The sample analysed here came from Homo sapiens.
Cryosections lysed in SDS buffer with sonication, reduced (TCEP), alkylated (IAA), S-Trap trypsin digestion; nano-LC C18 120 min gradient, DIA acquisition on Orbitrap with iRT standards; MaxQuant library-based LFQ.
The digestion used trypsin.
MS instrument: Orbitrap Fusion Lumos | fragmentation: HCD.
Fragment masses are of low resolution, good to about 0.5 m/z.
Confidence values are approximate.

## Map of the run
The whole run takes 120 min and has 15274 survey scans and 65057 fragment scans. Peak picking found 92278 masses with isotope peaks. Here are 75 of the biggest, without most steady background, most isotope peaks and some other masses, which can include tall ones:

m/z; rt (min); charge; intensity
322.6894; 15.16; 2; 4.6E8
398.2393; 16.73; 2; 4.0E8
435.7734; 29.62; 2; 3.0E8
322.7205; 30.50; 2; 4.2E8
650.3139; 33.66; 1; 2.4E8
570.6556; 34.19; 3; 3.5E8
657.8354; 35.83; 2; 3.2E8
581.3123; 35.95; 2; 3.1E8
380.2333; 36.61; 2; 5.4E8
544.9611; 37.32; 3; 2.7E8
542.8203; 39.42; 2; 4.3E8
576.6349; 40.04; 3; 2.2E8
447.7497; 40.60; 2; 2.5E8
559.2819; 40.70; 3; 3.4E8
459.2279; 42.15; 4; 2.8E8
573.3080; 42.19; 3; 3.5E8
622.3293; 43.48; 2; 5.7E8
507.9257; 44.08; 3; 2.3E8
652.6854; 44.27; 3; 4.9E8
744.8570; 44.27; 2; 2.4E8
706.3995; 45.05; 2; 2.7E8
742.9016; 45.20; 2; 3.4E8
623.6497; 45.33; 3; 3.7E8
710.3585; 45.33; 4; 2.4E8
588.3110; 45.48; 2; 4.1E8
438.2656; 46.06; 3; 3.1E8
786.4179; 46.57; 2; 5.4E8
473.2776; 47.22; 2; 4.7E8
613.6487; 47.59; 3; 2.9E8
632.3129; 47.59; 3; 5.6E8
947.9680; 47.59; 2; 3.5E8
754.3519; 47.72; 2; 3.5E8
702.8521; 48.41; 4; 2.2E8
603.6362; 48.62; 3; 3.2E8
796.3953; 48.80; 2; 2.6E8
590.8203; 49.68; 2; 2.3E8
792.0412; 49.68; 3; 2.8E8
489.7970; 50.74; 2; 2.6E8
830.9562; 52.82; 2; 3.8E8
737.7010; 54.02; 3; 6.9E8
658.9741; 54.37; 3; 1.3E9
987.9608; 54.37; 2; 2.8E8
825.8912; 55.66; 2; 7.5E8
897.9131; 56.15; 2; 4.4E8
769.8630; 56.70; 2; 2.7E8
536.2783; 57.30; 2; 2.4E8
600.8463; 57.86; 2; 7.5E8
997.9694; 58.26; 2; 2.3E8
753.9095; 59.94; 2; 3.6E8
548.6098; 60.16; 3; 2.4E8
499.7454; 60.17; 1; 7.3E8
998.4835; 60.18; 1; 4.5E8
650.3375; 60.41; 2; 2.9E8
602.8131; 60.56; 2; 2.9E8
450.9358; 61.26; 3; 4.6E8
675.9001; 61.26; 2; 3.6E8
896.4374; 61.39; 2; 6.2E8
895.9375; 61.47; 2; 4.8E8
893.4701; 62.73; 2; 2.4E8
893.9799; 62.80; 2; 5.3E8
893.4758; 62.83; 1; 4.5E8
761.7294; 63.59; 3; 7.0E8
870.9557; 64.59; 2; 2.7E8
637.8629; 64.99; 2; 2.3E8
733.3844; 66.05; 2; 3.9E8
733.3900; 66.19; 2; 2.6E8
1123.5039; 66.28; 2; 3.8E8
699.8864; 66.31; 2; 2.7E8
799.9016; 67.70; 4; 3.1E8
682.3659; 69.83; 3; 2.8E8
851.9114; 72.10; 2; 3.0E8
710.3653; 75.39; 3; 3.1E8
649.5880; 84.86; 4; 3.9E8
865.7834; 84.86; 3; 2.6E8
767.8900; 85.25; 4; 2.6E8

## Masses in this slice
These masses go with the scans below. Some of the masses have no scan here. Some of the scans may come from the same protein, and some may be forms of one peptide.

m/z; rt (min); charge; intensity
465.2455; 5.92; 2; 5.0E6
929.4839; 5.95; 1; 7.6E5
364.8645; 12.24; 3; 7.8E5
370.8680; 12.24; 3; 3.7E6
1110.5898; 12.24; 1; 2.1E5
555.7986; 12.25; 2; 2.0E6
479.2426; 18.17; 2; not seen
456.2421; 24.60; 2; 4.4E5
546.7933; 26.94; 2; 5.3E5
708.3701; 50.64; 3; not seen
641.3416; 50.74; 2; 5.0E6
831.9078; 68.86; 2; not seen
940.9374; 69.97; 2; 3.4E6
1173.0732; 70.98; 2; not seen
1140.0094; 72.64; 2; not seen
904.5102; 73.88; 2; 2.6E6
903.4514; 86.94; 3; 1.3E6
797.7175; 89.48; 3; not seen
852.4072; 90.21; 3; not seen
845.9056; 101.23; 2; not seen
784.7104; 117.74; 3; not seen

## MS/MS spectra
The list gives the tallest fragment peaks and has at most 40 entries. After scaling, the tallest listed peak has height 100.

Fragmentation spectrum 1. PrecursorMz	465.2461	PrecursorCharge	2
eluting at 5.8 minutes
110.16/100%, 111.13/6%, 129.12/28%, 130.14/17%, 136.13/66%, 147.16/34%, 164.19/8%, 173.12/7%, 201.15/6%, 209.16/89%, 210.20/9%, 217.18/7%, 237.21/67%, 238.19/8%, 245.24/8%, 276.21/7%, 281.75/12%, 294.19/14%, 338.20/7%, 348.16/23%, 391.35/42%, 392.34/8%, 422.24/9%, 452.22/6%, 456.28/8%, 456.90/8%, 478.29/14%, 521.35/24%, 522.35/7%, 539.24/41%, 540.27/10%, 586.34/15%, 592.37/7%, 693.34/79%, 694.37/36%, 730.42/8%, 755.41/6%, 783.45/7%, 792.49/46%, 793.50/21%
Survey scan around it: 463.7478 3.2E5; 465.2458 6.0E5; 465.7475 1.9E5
Matched peaks: 147.16 is y1 | 294.19 is y2 | 391.35 is y3 | 478.29 is y4 | 592.37 is y5 | 693.34 is y6 | 792.49 is y7 | 237.21 is b2 | 338.20 is b3 | 452.22 is b4 | 539.24 is b5 | 783.45 is b7 | 129.12 is y1-H2O | 276.21 is y2-H2O | 521.35 is b5-H2O | 209.16 is a2 | 755.41 is a7 | 456.28 is prec-H2O++ | 392.34 is y3 isotope | 540.27 is b5 isotope | 694.37 is y6 isotope | 793.50 is y7 isotope
Leading candidate: HVTNSPFK 99%

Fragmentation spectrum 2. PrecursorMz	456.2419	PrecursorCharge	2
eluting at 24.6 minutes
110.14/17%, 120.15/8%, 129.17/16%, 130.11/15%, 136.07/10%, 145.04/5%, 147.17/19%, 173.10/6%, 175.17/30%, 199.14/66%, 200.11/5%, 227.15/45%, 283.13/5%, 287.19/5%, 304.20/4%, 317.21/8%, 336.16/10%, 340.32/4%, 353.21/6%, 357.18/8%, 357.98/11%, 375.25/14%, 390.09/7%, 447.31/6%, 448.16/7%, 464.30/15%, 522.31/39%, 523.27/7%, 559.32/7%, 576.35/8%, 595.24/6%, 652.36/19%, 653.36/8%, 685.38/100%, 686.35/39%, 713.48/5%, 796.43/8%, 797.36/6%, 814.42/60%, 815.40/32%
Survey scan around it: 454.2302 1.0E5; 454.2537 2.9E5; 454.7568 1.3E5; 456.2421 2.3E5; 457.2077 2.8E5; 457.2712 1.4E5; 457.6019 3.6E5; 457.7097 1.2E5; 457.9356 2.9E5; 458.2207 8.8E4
Matched peaks: 147.17 is y1 | 317.21 is y3 | 576.35 is y5 | 713.48 is y6 | 357.18 is y6++ | 199.14 is b2 | 336.16 is b3 | 464.30 is b4 | 595.24 is b5 | 652.36 is b6 | 129.17 is y1-H2O | 559.32 is y5-NH3 | 110.14 is immonium H | 653.36 is b6 isotope
Leading candidate: [Formyl]-GLHQMGIK 75%

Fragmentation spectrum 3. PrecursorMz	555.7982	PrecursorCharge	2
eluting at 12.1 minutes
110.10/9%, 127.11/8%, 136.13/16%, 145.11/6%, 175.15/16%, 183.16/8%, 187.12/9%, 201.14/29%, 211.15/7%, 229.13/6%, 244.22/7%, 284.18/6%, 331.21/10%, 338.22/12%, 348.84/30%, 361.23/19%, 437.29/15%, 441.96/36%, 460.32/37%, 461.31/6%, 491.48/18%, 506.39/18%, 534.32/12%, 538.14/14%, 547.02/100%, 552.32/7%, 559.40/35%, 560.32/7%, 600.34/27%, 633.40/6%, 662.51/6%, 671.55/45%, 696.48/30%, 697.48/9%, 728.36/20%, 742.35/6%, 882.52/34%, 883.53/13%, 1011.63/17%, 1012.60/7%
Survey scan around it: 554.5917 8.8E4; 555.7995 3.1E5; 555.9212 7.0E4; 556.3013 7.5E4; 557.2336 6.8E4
Matched peaks: 175.15 is y1 | 361.23 is y3 | 460.32 is y4 | 559.40 is y5 | 696.48 is y6 | 348.84 is y6++ | 882.52 is y8 | 441.96 is y8++ | 491.48 is y9++ | 229.13 is b2 | 552.32 is b5 | 211.15 is b2-H2O | 534.32 is b5-H2O | 633.40 is b6-H2O | 201.14 is a2 | 547.02 is prec-H2O++ | 110.10 is immonium H | 461.31 is y4 isotope | 560.32 is y5 isotope | 697.48 is y6 isotope | 883.53 is y8 isotope
Leading candidate: EVGEHVVSVR 99%

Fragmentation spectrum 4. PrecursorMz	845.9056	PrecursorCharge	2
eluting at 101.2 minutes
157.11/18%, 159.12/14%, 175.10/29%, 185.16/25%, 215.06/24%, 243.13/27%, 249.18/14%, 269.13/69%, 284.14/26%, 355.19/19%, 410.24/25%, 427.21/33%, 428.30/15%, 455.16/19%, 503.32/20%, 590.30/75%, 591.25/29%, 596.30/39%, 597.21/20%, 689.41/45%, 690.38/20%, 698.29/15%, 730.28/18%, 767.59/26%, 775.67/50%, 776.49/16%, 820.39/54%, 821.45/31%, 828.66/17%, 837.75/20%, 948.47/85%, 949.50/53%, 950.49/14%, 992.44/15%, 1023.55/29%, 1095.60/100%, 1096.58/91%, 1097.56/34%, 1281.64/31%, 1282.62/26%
Matched peaks: 175.10 is y1 | 503.32 is y4 | 590.30 is y5 | 689.41 is y6 | 820.39 is y7 | 948.47 is y8 | 1095.60 is y9 | 1281.64 is y10 | 698.29 is y11++ | 775.67 is y13++ | 410.24 is b4 | 596.30 is b5 | 157.11 is y1-H2O | 837.75 is prec-NH3++ | 159.12 is immonium W | 591.25 is y5 isotope | 597.21 is b5 isotope | 690.38 is y6 isotope | 821.45 is y7 isotope | 949.50 is y8 isotope | 1282.62 is y10 isotope
Leading candidate: [Formyl]-IPGNWFQMVSAQER 90%

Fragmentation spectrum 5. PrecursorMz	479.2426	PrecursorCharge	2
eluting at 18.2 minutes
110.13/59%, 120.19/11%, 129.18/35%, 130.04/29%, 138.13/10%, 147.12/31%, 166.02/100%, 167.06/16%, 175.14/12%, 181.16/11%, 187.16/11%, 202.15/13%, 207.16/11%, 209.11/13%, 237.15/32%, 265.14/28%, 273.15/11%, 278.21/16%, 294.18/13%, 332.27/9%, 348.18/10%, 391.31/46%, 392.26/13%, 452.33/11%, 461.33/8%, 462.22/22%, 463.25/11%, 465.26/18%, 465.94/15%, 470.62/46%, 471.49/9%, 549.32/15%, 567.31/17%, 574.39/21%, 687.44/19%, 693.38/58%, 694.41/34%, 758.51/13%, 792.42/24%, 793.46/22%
Against scan 1, this peptide measures about 27.99 Da heavier. Shared peaks include scan 1's y1, y2, y3, y6 and y7. Shifted by that mass: that scan's b2 to 265.14, b5 to 567.31.
Matched peaks: 147.12 is y1 | 294.18 is y2 | 391.31 is y3 | 693.38 is y6 | 792.42 is y7 | 166.02 is b1 | 265.14 is b2 | 567.31 is b5 | 129.18 is y1-H2O | 348.18 is b3-H2O | 462.22 is b4-H2O | 549.32 is b5-H2O | 138.13 is a1 | 237.15 is a2 | 470.62 is prec-H2O++ | 110.13 is immonium H | 120.19 is immonium F | 392.26 is y3 isotope | 694.41 is y6 isotope
Leading candidate: [Formyl]-HVTNSPFK 90%

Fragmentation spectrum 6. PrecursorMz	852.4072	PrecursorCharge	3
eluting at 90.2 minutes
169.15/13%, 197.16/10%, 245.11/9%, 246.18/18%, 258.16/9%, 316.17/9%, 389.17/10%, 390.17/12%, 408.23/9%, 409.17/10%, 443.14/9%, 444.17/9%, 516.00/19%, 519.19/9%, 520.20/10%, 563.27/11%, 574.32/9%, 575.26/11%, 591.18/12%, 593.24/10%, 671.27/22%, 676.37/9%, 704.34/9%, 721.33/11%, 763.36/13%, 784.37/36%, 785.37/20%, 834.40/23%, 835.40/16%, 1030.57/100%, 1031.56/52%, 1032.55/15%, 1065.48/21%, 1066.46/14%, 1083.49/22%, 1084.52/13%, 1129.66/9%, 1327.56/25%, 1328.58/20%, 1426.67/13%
Matched peaks: 246.18 is y2 | 563.27 is y5 | 676.37 is y6 | 763.36 is y7 | 834.40 is y8 | 1030.57 is y10 | 516.00 is y10++ | 1129.66 is y11 | 671.27 is b5 | 784.37 is b6 | 1083.49 is b9 | 1327.56 is b11 | 1426.67 is b12 | 1065.48 is b9-H2O | 785.37 is b6 isotope | 835.40 is y8 isotope | 1031.56 is y10 isotope | 1084.52 is b9 isotope | 1328.58 is b11 isotope
Leading candidate: [Formyl]-FNDEHIPDSPFVVPVASLSDDAR 45%

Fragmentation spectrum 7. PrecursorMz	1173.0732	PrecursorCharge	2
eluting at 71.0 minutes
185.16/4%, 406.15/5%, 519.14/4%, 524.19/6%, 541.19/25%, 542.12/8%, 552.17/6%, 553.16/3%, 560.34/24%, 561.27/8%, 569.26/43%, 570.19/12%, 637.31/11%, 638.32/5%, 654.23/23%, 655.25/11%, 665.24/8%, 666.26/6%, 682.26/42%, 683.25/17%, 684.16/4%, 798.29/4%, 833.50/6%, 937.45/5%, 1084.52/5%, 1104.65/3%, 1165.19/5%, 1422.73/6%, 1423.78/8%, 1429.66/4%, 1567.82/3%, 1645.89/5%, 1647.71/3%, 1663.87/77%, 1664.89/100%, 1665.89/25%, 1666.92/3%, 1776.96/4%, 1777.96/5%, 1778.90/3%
Matched peaks: 560.34 is y5 | 937.45 is y8 | 1084.52 is y9 | 1422.73 is y12 | 1663.87 is y15 | 1776.96 is y16 | 569.26 is b5 | 682.26 is b6 | 1645.89 is y15-H2O | 552.17 is b5-NH3 | 665.24 is b6-NH3 | 541.19 is a5 | 654.23 is a6 | 561.27 is y5 isotope | 570.19 is b5 isotope | 683.25 is b6 isotope | 1777.96 is y16 isotope
Leading candidate: YD[Dehydrated]GNHIPGSPLQFYVDAINSR 35%

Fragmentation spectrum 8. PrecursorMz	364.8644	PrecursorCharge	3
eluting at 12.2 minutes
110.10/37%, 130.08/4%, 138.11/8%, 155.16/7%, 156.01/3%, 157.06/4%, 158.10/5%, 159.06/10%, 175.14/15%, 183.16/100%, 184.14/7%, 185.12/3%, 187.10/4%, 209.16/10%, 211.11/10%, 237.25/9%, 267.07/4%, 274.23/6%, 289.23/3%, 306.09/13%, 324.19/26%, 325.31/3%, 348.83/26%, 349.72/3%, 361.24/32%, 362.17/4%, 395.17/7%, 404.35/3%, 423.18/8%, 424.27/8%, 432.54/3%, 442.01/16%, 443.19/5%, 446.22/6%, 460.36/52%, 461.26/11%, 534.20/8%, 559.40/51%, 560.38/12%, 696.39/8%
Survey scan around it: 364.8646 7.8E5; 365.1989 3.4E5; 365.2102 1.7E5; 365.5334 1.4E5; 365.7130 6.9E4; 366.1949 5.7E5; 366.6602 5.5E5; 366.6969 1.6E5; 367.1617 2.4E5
Compared with scan 3, the neutral mass is about 18.01 Da lighter. Shared peaks include that scan's y1, y3, y4, y5, y6 and y6++. Shifted by that mass: that scan's b5 to 534.20.
Matched peaks: 175.14 is y1 | 274.23 is y2 | 361.24 is y3 | 460.36 is y4 | 559.40 is y5 | 696.39 is y6 | 348.83 is y6++ | 404.35 is y7++ | 534.20 is b5 | 158.10 is y1-NH3 | 211.11 is b2-H2O | 110.10 is immonium H | 362.17 is y3 isotope | 461.26 is y4 isotope | 560.38 is y5 isotope
Leading candidate: EVGE[Dehydrated]HVVSVR 50%; else E[Dehydrated]VGEHVVSVR 35%

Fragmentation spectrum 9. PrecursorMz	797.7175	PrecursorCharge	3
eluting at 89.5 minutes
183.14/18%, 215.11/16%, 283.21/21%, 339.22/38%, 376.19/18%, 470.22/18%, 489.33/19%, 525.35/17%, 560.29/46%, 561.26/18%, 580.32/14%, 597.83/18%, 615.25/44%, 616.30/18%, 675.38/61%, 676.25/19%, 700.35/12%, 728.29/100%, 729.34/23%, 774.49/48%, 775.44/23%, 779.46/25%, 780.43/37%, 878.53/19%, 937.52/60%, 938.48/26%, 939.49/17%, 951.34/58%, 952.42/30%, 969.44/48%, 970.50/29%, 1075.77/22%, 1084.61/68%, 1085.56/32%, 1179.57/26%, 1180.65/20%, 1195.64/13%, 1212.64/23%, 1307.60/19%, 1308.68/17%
Matched peaks: 376.19 is y3 | 489.33 is y4 | 560.29 is y5 | 675.38 is y6 | 774.49 is y7 | 937.52 is y8 | 1084.61 is y9 | 1212.64 is y10 | 615.25 is b5 | 728.29 is b6 | 969.44 is b9 | 1179.57 is b11 | 1307.60 is b12 | 1195.64 is y10-NH3 | 597.83 is y10-H2O++ | 700.35 is a6 | 561.26 is y5 isotope | 616.30 is b5 isotope | 676.25 is y6 isotope | 729.34 is b6 isotope | 775.44 is y7 isotope | 938.48 is y8 isotope | 970.50 is b9 isotope | 1085.56 is y9 isotope | 1180.65 is b11 isotope | 1308.68 is b12 isotope
Leading candidate: [Formyl]-YDGNHIPGSPLQFYVDAINSR 65%

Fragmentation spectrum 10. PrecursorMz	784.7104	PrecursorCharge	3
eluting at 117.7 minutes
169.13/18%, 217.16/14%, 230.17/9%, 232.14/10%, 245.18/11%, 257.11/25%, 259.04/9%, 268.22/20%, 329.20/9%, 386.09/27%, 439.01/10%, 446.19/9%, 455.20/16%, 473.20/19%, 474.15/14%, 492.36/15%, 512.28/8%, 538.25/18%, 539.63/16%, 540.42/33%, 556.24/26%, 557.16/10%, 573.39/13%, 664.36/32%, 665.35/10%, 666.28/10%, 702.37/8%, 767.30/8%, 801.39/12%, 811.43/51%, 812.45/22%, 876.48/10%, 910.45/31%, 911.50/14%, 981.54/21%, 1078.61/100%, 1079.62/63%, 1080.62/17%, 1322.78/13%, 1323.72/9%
Matched peaks: 232.14 is y2 | 492.36 is y4 | 664.36 is y6 | 811.43 is y7 | 910.45 is y8 | 981.54 is y9 | 1078.61 is y10 | 1322.78 is y12 | 257.11 is b2 | 386.09 is b3 | 473.20 is b4 | 702.37 is b6 | 801.39 is b7 | 767.30 is y15-H2O++ | 455.20 is b4-H2O | 556.24 is b5-H2O | 557.16 is b5-H2O isotope | 665.35 is y6 isotope | 812.45 is y7 isotope | 911.50 is y8 isotope | 1079.62 is y10 isotope | 1323.72 is y12 isotope
Leading candidate: [Formyl]-VEESTQVGGDPFPAVFGDFLGR 90%

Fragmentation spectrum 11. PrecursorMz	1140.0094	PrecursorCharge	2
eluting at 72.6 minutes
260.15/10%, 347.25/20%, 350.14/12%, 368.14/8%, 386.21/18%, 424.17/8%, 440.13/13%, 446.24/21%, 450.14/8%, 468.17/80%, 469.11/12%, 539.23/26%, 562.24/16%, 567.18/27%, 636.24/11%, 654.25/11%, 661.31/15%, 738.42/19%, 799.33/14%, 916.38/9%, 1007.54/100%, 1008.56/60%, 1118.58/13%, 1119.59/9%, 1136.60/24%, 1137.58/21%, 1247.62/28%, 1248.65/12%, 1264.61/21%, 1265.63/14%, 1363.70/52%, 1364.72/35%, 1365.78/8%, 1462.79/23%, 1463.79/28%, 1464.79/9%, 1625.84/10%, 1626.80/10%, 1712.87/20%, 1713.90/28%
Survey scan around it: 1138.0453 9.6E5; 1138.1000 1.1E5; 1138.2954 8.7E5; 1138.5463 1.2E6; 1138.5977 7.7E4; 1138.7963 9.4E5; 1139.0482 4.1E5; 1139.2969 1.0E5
Matched peaks: 347.25 is y3 | 446.24 is y4 | 738.42 is y6 | 1007.54 is y9 | 1136.60 is y10 | 1264.61 is y11 | 1363.70 is y12 | 1462.79 is y13 | 1625.84 is y14 | 1712.87 is y15 | 468.17 is b5 | 567.18 is b6 | 654.25 is b7 | 916.38 is b9 | 1118.58 is y10-H2O | 1247.62 is y11-NH3 | 450.14 is b5-H2O | 636.24 is b7-H2O | 799.33 is b8-H2O | 440.13 is a5 | 539.23 is a6 | 260.15 is b3 or y2 | 469.11 is b5 isotope | 1008.56 is y9 isotope | 1119.59 is y10-H2O isotope | 1137.58 is y10 isotope | 1248.65 is y11-NH3 isotope | 1265.63 is y11 isotope | 1364.72 is y12 isotope | 1626.80 is y14 isotope
Leading candidate: DGSC[Trioxidation]GVSYVVQEPGDYEVSIK 85%

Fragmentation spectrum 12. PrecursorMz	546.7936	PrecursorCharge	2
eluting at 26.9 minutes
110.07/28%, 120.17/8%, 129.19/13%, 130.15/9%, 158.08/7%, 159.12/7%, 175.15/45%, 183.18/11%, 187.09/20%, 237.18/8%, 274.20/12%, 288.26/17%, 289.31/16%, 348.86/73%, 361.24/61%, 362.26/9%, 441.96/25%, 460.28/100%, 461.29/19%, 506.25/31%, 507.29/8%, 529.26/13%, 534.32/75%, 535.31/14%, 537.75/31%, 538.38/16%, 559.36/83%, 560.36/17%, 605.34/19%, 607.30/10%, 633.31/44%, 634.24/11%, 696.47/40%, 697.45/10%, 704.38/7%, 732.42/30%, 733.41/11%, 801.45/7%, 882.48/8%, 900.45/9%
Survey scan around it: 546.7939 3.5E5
Compared with scan 3, the neutral mass is about 18.01 Da lighter. The peaks in common include scan 3's y1, y3, y4, y5, y6, y6++, y8 and y8++. Moved by the same mass: that scan's b5 to 534.32.
Matched peaks: 175.15 is y1 | 274.20 is y2 | 361.24 is y3 | 460.28 is y4 | 559.36 is y5 | 696.47 is y6 | 348.86 is y6++ | 882.48 is y8 | 441.96 is y8++ | 534.32 is b5 | 633.31 is b6 | 732.42 is b7 | 158.08 is y1-NH3 | 801.45 is b8-H2O | 900.45 is b9-H2O | 183.18 is a2 | 605.34 is a6 | 704.38 is a7 | 537.75 is prec-H2O++ | 110.07 is immonium H | 362.26 is y3 isotope | 461.29 is y4 isotope | 535.31 is b5 isotope | 560.36 is y5 isotope | 634.24 is b6 isotope | 697.45 is y6 isotope | 733.41 is b7 isotope
Leading candidate: E[Dehydrated]VGEHVVSVR 85%

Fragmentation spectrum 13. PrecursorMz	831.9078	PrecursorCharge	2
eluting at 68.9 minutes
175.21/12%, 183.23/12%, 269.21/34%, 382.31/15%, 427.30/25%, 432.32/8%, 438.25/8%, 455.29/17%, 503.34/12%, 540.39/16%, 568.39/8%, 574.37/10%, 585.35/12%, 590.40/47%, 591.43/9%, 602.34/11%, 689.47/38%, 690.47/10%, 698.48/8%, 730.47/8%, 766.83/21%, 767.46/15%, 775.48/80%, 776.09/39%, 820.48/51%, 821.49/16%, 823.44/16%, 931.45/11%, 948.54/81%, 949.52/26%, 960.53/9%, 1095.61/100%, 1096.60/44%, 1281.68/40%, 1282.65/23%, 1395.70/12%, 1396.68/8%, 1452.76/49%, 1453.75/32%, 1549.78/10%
Relative to scan 4, this peptide measures about 28.00 Da lighter. Recurring here: that scan's y4, y5, y6, y7, y8, y9, y10 and y13++. Moved by the same mass: that scan's b4 to 382.31, b5 to 568.39.
Matched peaks: 175.21 is y1 | 432.32 is y3 | 503.34 is y4 | 590.40 is y5 | 689.47 is y6 | 820.48 is y7 | 948.54 is y8 | 1095.61 is y9 | 1281.68 is y10 | 1395.70 is y11 | 1452.76 is y12 | 1549.78 is y13 | 775.48 is y13++ | 382.31 is b4 | 568.39 is b5 | 931.45 is y8-NH3 | 183.23 is a2 | 540.39 is a5 | 698.48 is b6-NH3 or y11++ | 591.43 is y5 isotope | 690.47 is y6 isotope | 821.49 is y7 isotope | 949.52 is y8 isotope | 1096.60 is y9 isotope | 1282.65 is y10 isotope | 1396.68 is y11 isotope | 1453.75 is y12 isotope
Leading candidate: IPGNWFQMVSAQER 99%

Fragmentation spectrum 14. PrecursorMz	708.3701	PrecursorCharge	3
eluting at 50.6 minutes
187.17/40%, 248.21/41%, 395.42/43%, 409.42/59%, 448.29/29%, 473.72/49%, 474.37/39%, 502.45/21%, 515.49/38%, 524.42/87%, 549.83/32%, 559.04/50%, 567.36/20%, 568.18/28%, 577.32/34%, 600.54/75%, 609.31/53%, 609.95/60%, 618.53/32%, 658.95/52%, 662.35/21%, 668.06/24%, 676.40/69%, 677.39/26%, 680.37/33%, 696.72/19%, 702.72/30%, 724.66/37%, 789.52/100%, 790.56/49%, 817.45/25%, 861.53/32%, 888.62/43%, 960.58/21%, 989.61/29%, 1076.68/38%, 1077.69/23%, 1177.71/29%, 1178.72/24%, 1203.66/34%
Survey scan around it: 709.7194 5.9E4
Matched peaks: 248.21 is y2 | 448.29 is y4 | 577.32 is y5 | 676.40 is y6 | 789.52 is y7 | 395.42 is y7++ | 888.62 is y8 | 989.61 is y9 | 1076.68 is y10 | 1177.71 is y11 | 567.36 is b6 | 680.37 is b7 | 817.45 is b8 | 409.42 is b8++ | 473.72 is b9++ | 524.42 is b10++ | 568.18 is b11++ | 618.53 is b12++ | 668.06 is b13++ | 724.66 is b14++ | 662.35 is b7-H2O | 515.49 is b10-H2O++ | 609.31 is b12-H2O++ | 702.72 is prec-H2O+++ | 677.39 is y6 isotope | 790.56 is y7 isotope | 1077.69 is y10 isotope | 1178.72 is y11 isotope
Leading candidate: [Formyl]-LSGGHSLHETSTVLVETVTK 70%

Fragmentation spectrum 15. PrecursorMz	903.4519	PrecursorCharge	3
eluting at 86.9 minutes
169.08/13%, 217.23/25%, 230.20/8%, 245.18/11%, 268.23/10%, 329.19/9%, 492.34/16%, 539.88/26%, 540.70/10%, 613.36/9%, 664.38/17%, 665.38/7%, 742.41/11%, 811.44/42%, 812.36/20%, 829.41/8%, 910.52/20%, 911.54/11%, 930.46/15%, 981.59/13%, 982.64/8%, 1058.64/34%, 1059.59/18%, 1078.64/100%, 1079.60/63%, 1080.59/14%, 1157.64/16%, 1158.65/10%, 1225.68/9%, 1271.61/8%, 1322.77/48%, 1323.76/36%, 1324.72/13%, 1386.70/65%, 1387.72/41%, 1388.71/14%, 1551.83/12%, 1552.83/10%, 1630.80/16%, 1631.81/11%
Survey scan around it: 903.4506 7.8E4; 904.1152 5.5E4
Relative to scan 10, the neutral mass is about 356.22 Da heavier. Shared peaks include that scan's y4, y6, y7, y8, y9, y10 and y12. Moved by the same mass: scan 10's b2 to 613.36 (b5 here), b4 to 829.41 (b7 here), b6 to 1058.64 (b9 here), b7 to 1157.64 (b10 here).
Matched peaks: 492.34 is y4 | 664.38 is y6 | 811.44 is y7 | 910.52 is y8 | 981.59 is y9 | 1078.64 is y10 | 539.88 is y10++ | 1225.68 is y11 | 1322.77 is y12 | 1551.83 is y15 | 613.36 is b5 | 829.41 is b7 | 930.46 is b8 | 1058.64 is b9 | 1157.64 is b10 | 1271.61 is b12 | 1386.70 is b13 | 1630.80 is b15 | 742.41 is b6 or b14++ | 665.38 is y6 isotope | 812.36 is y7 isotope | 911.54 is y8 isotope | 982.64 is y9 isotope | 1059.59 is b9 isotope | 1079.60 is y10 isotope | 1158.65 is b10 isotope | 1323.76 is y12 isotope | 1387.72 is b13 isotope | 1552.83 is y15 isotope | 1631.81 is b15 isotope
Leading candidate: EVRVEESTQVGGDPFPAVFGDFLGR 99%

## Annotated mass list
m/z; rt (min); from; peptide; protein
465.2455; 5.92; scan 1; HVTNSPFK; FLNC
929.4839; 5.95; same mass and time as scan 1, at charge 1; HVTNSPFK; FLNC
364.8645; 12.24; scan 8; EVGE[Dehydrated]HVVSVR (site uncertain); FLNC
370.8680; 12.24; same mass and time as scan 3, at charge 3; EVGEHVVSVR; FLNC
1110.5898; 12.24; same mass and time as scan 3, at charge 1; EVGEHVVSVR; FLNC
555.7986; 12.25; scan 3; EVGEHVVSVR; FLNC
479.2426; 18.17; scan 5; [Formyl]-HVTNSPFK; FLNC
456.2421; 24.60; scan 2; [Formyl]-GLHQMGIK (uncertain); FLNC, if the peptide is right
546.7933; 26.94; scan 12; E[Dehydrated]VGEHVVSVR; FLNC
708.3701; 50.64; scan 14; [Formyl]-LSGGHSLHETSTVLVETVTK (uncertain); FLNC, if the peptide is right
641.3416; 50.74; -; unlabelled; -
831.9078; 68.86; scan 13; IPGNWFQMVSAQER; FLNC
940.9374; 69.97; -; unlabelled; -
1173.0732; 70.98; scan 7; YD[Dehydrated]GNHIPGSPLQFYVDAINSR (only a guess); FLNC, if the peptide is right
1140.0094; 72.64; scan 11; DGSC[Trioxidation]GVSYVVQEPGDYEVSIK; FLNC
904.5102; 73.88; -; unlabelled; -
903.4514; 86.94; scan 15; EVRVEESTQVGGDPFPAVFGDFLGR; FLNC
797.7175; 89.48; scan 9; [Formyl]-YDGNHIPGSPLQFYVDAINSR (uncertain); FLNC, if the peptide is right
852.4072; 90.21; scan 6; [Formyl]-FNDEHIPDSPFVVPVASLSDDAR (only a guess); FLNC, if the peptide is right
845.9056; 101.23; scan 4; [Formyl]-IPGNWFQMVSAQER; FLNC
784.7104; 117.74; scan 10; [Formyl]-VEESTQVGGDPFPAVFGDFLGR; FLNC

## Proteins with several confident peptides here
- Scans 1, 3, 4, 5, 8, 10, 11, 12, 13 and 15: 6 peptides of Filamin-C (FLNC, Q14315). These scans cover residues 2009-2018, 2023-2030, 2160-2173, 2204-2228 and 2366-2386 of its 2725 residues. Scans 2, 6, 7, 9 and 14 may belong here too.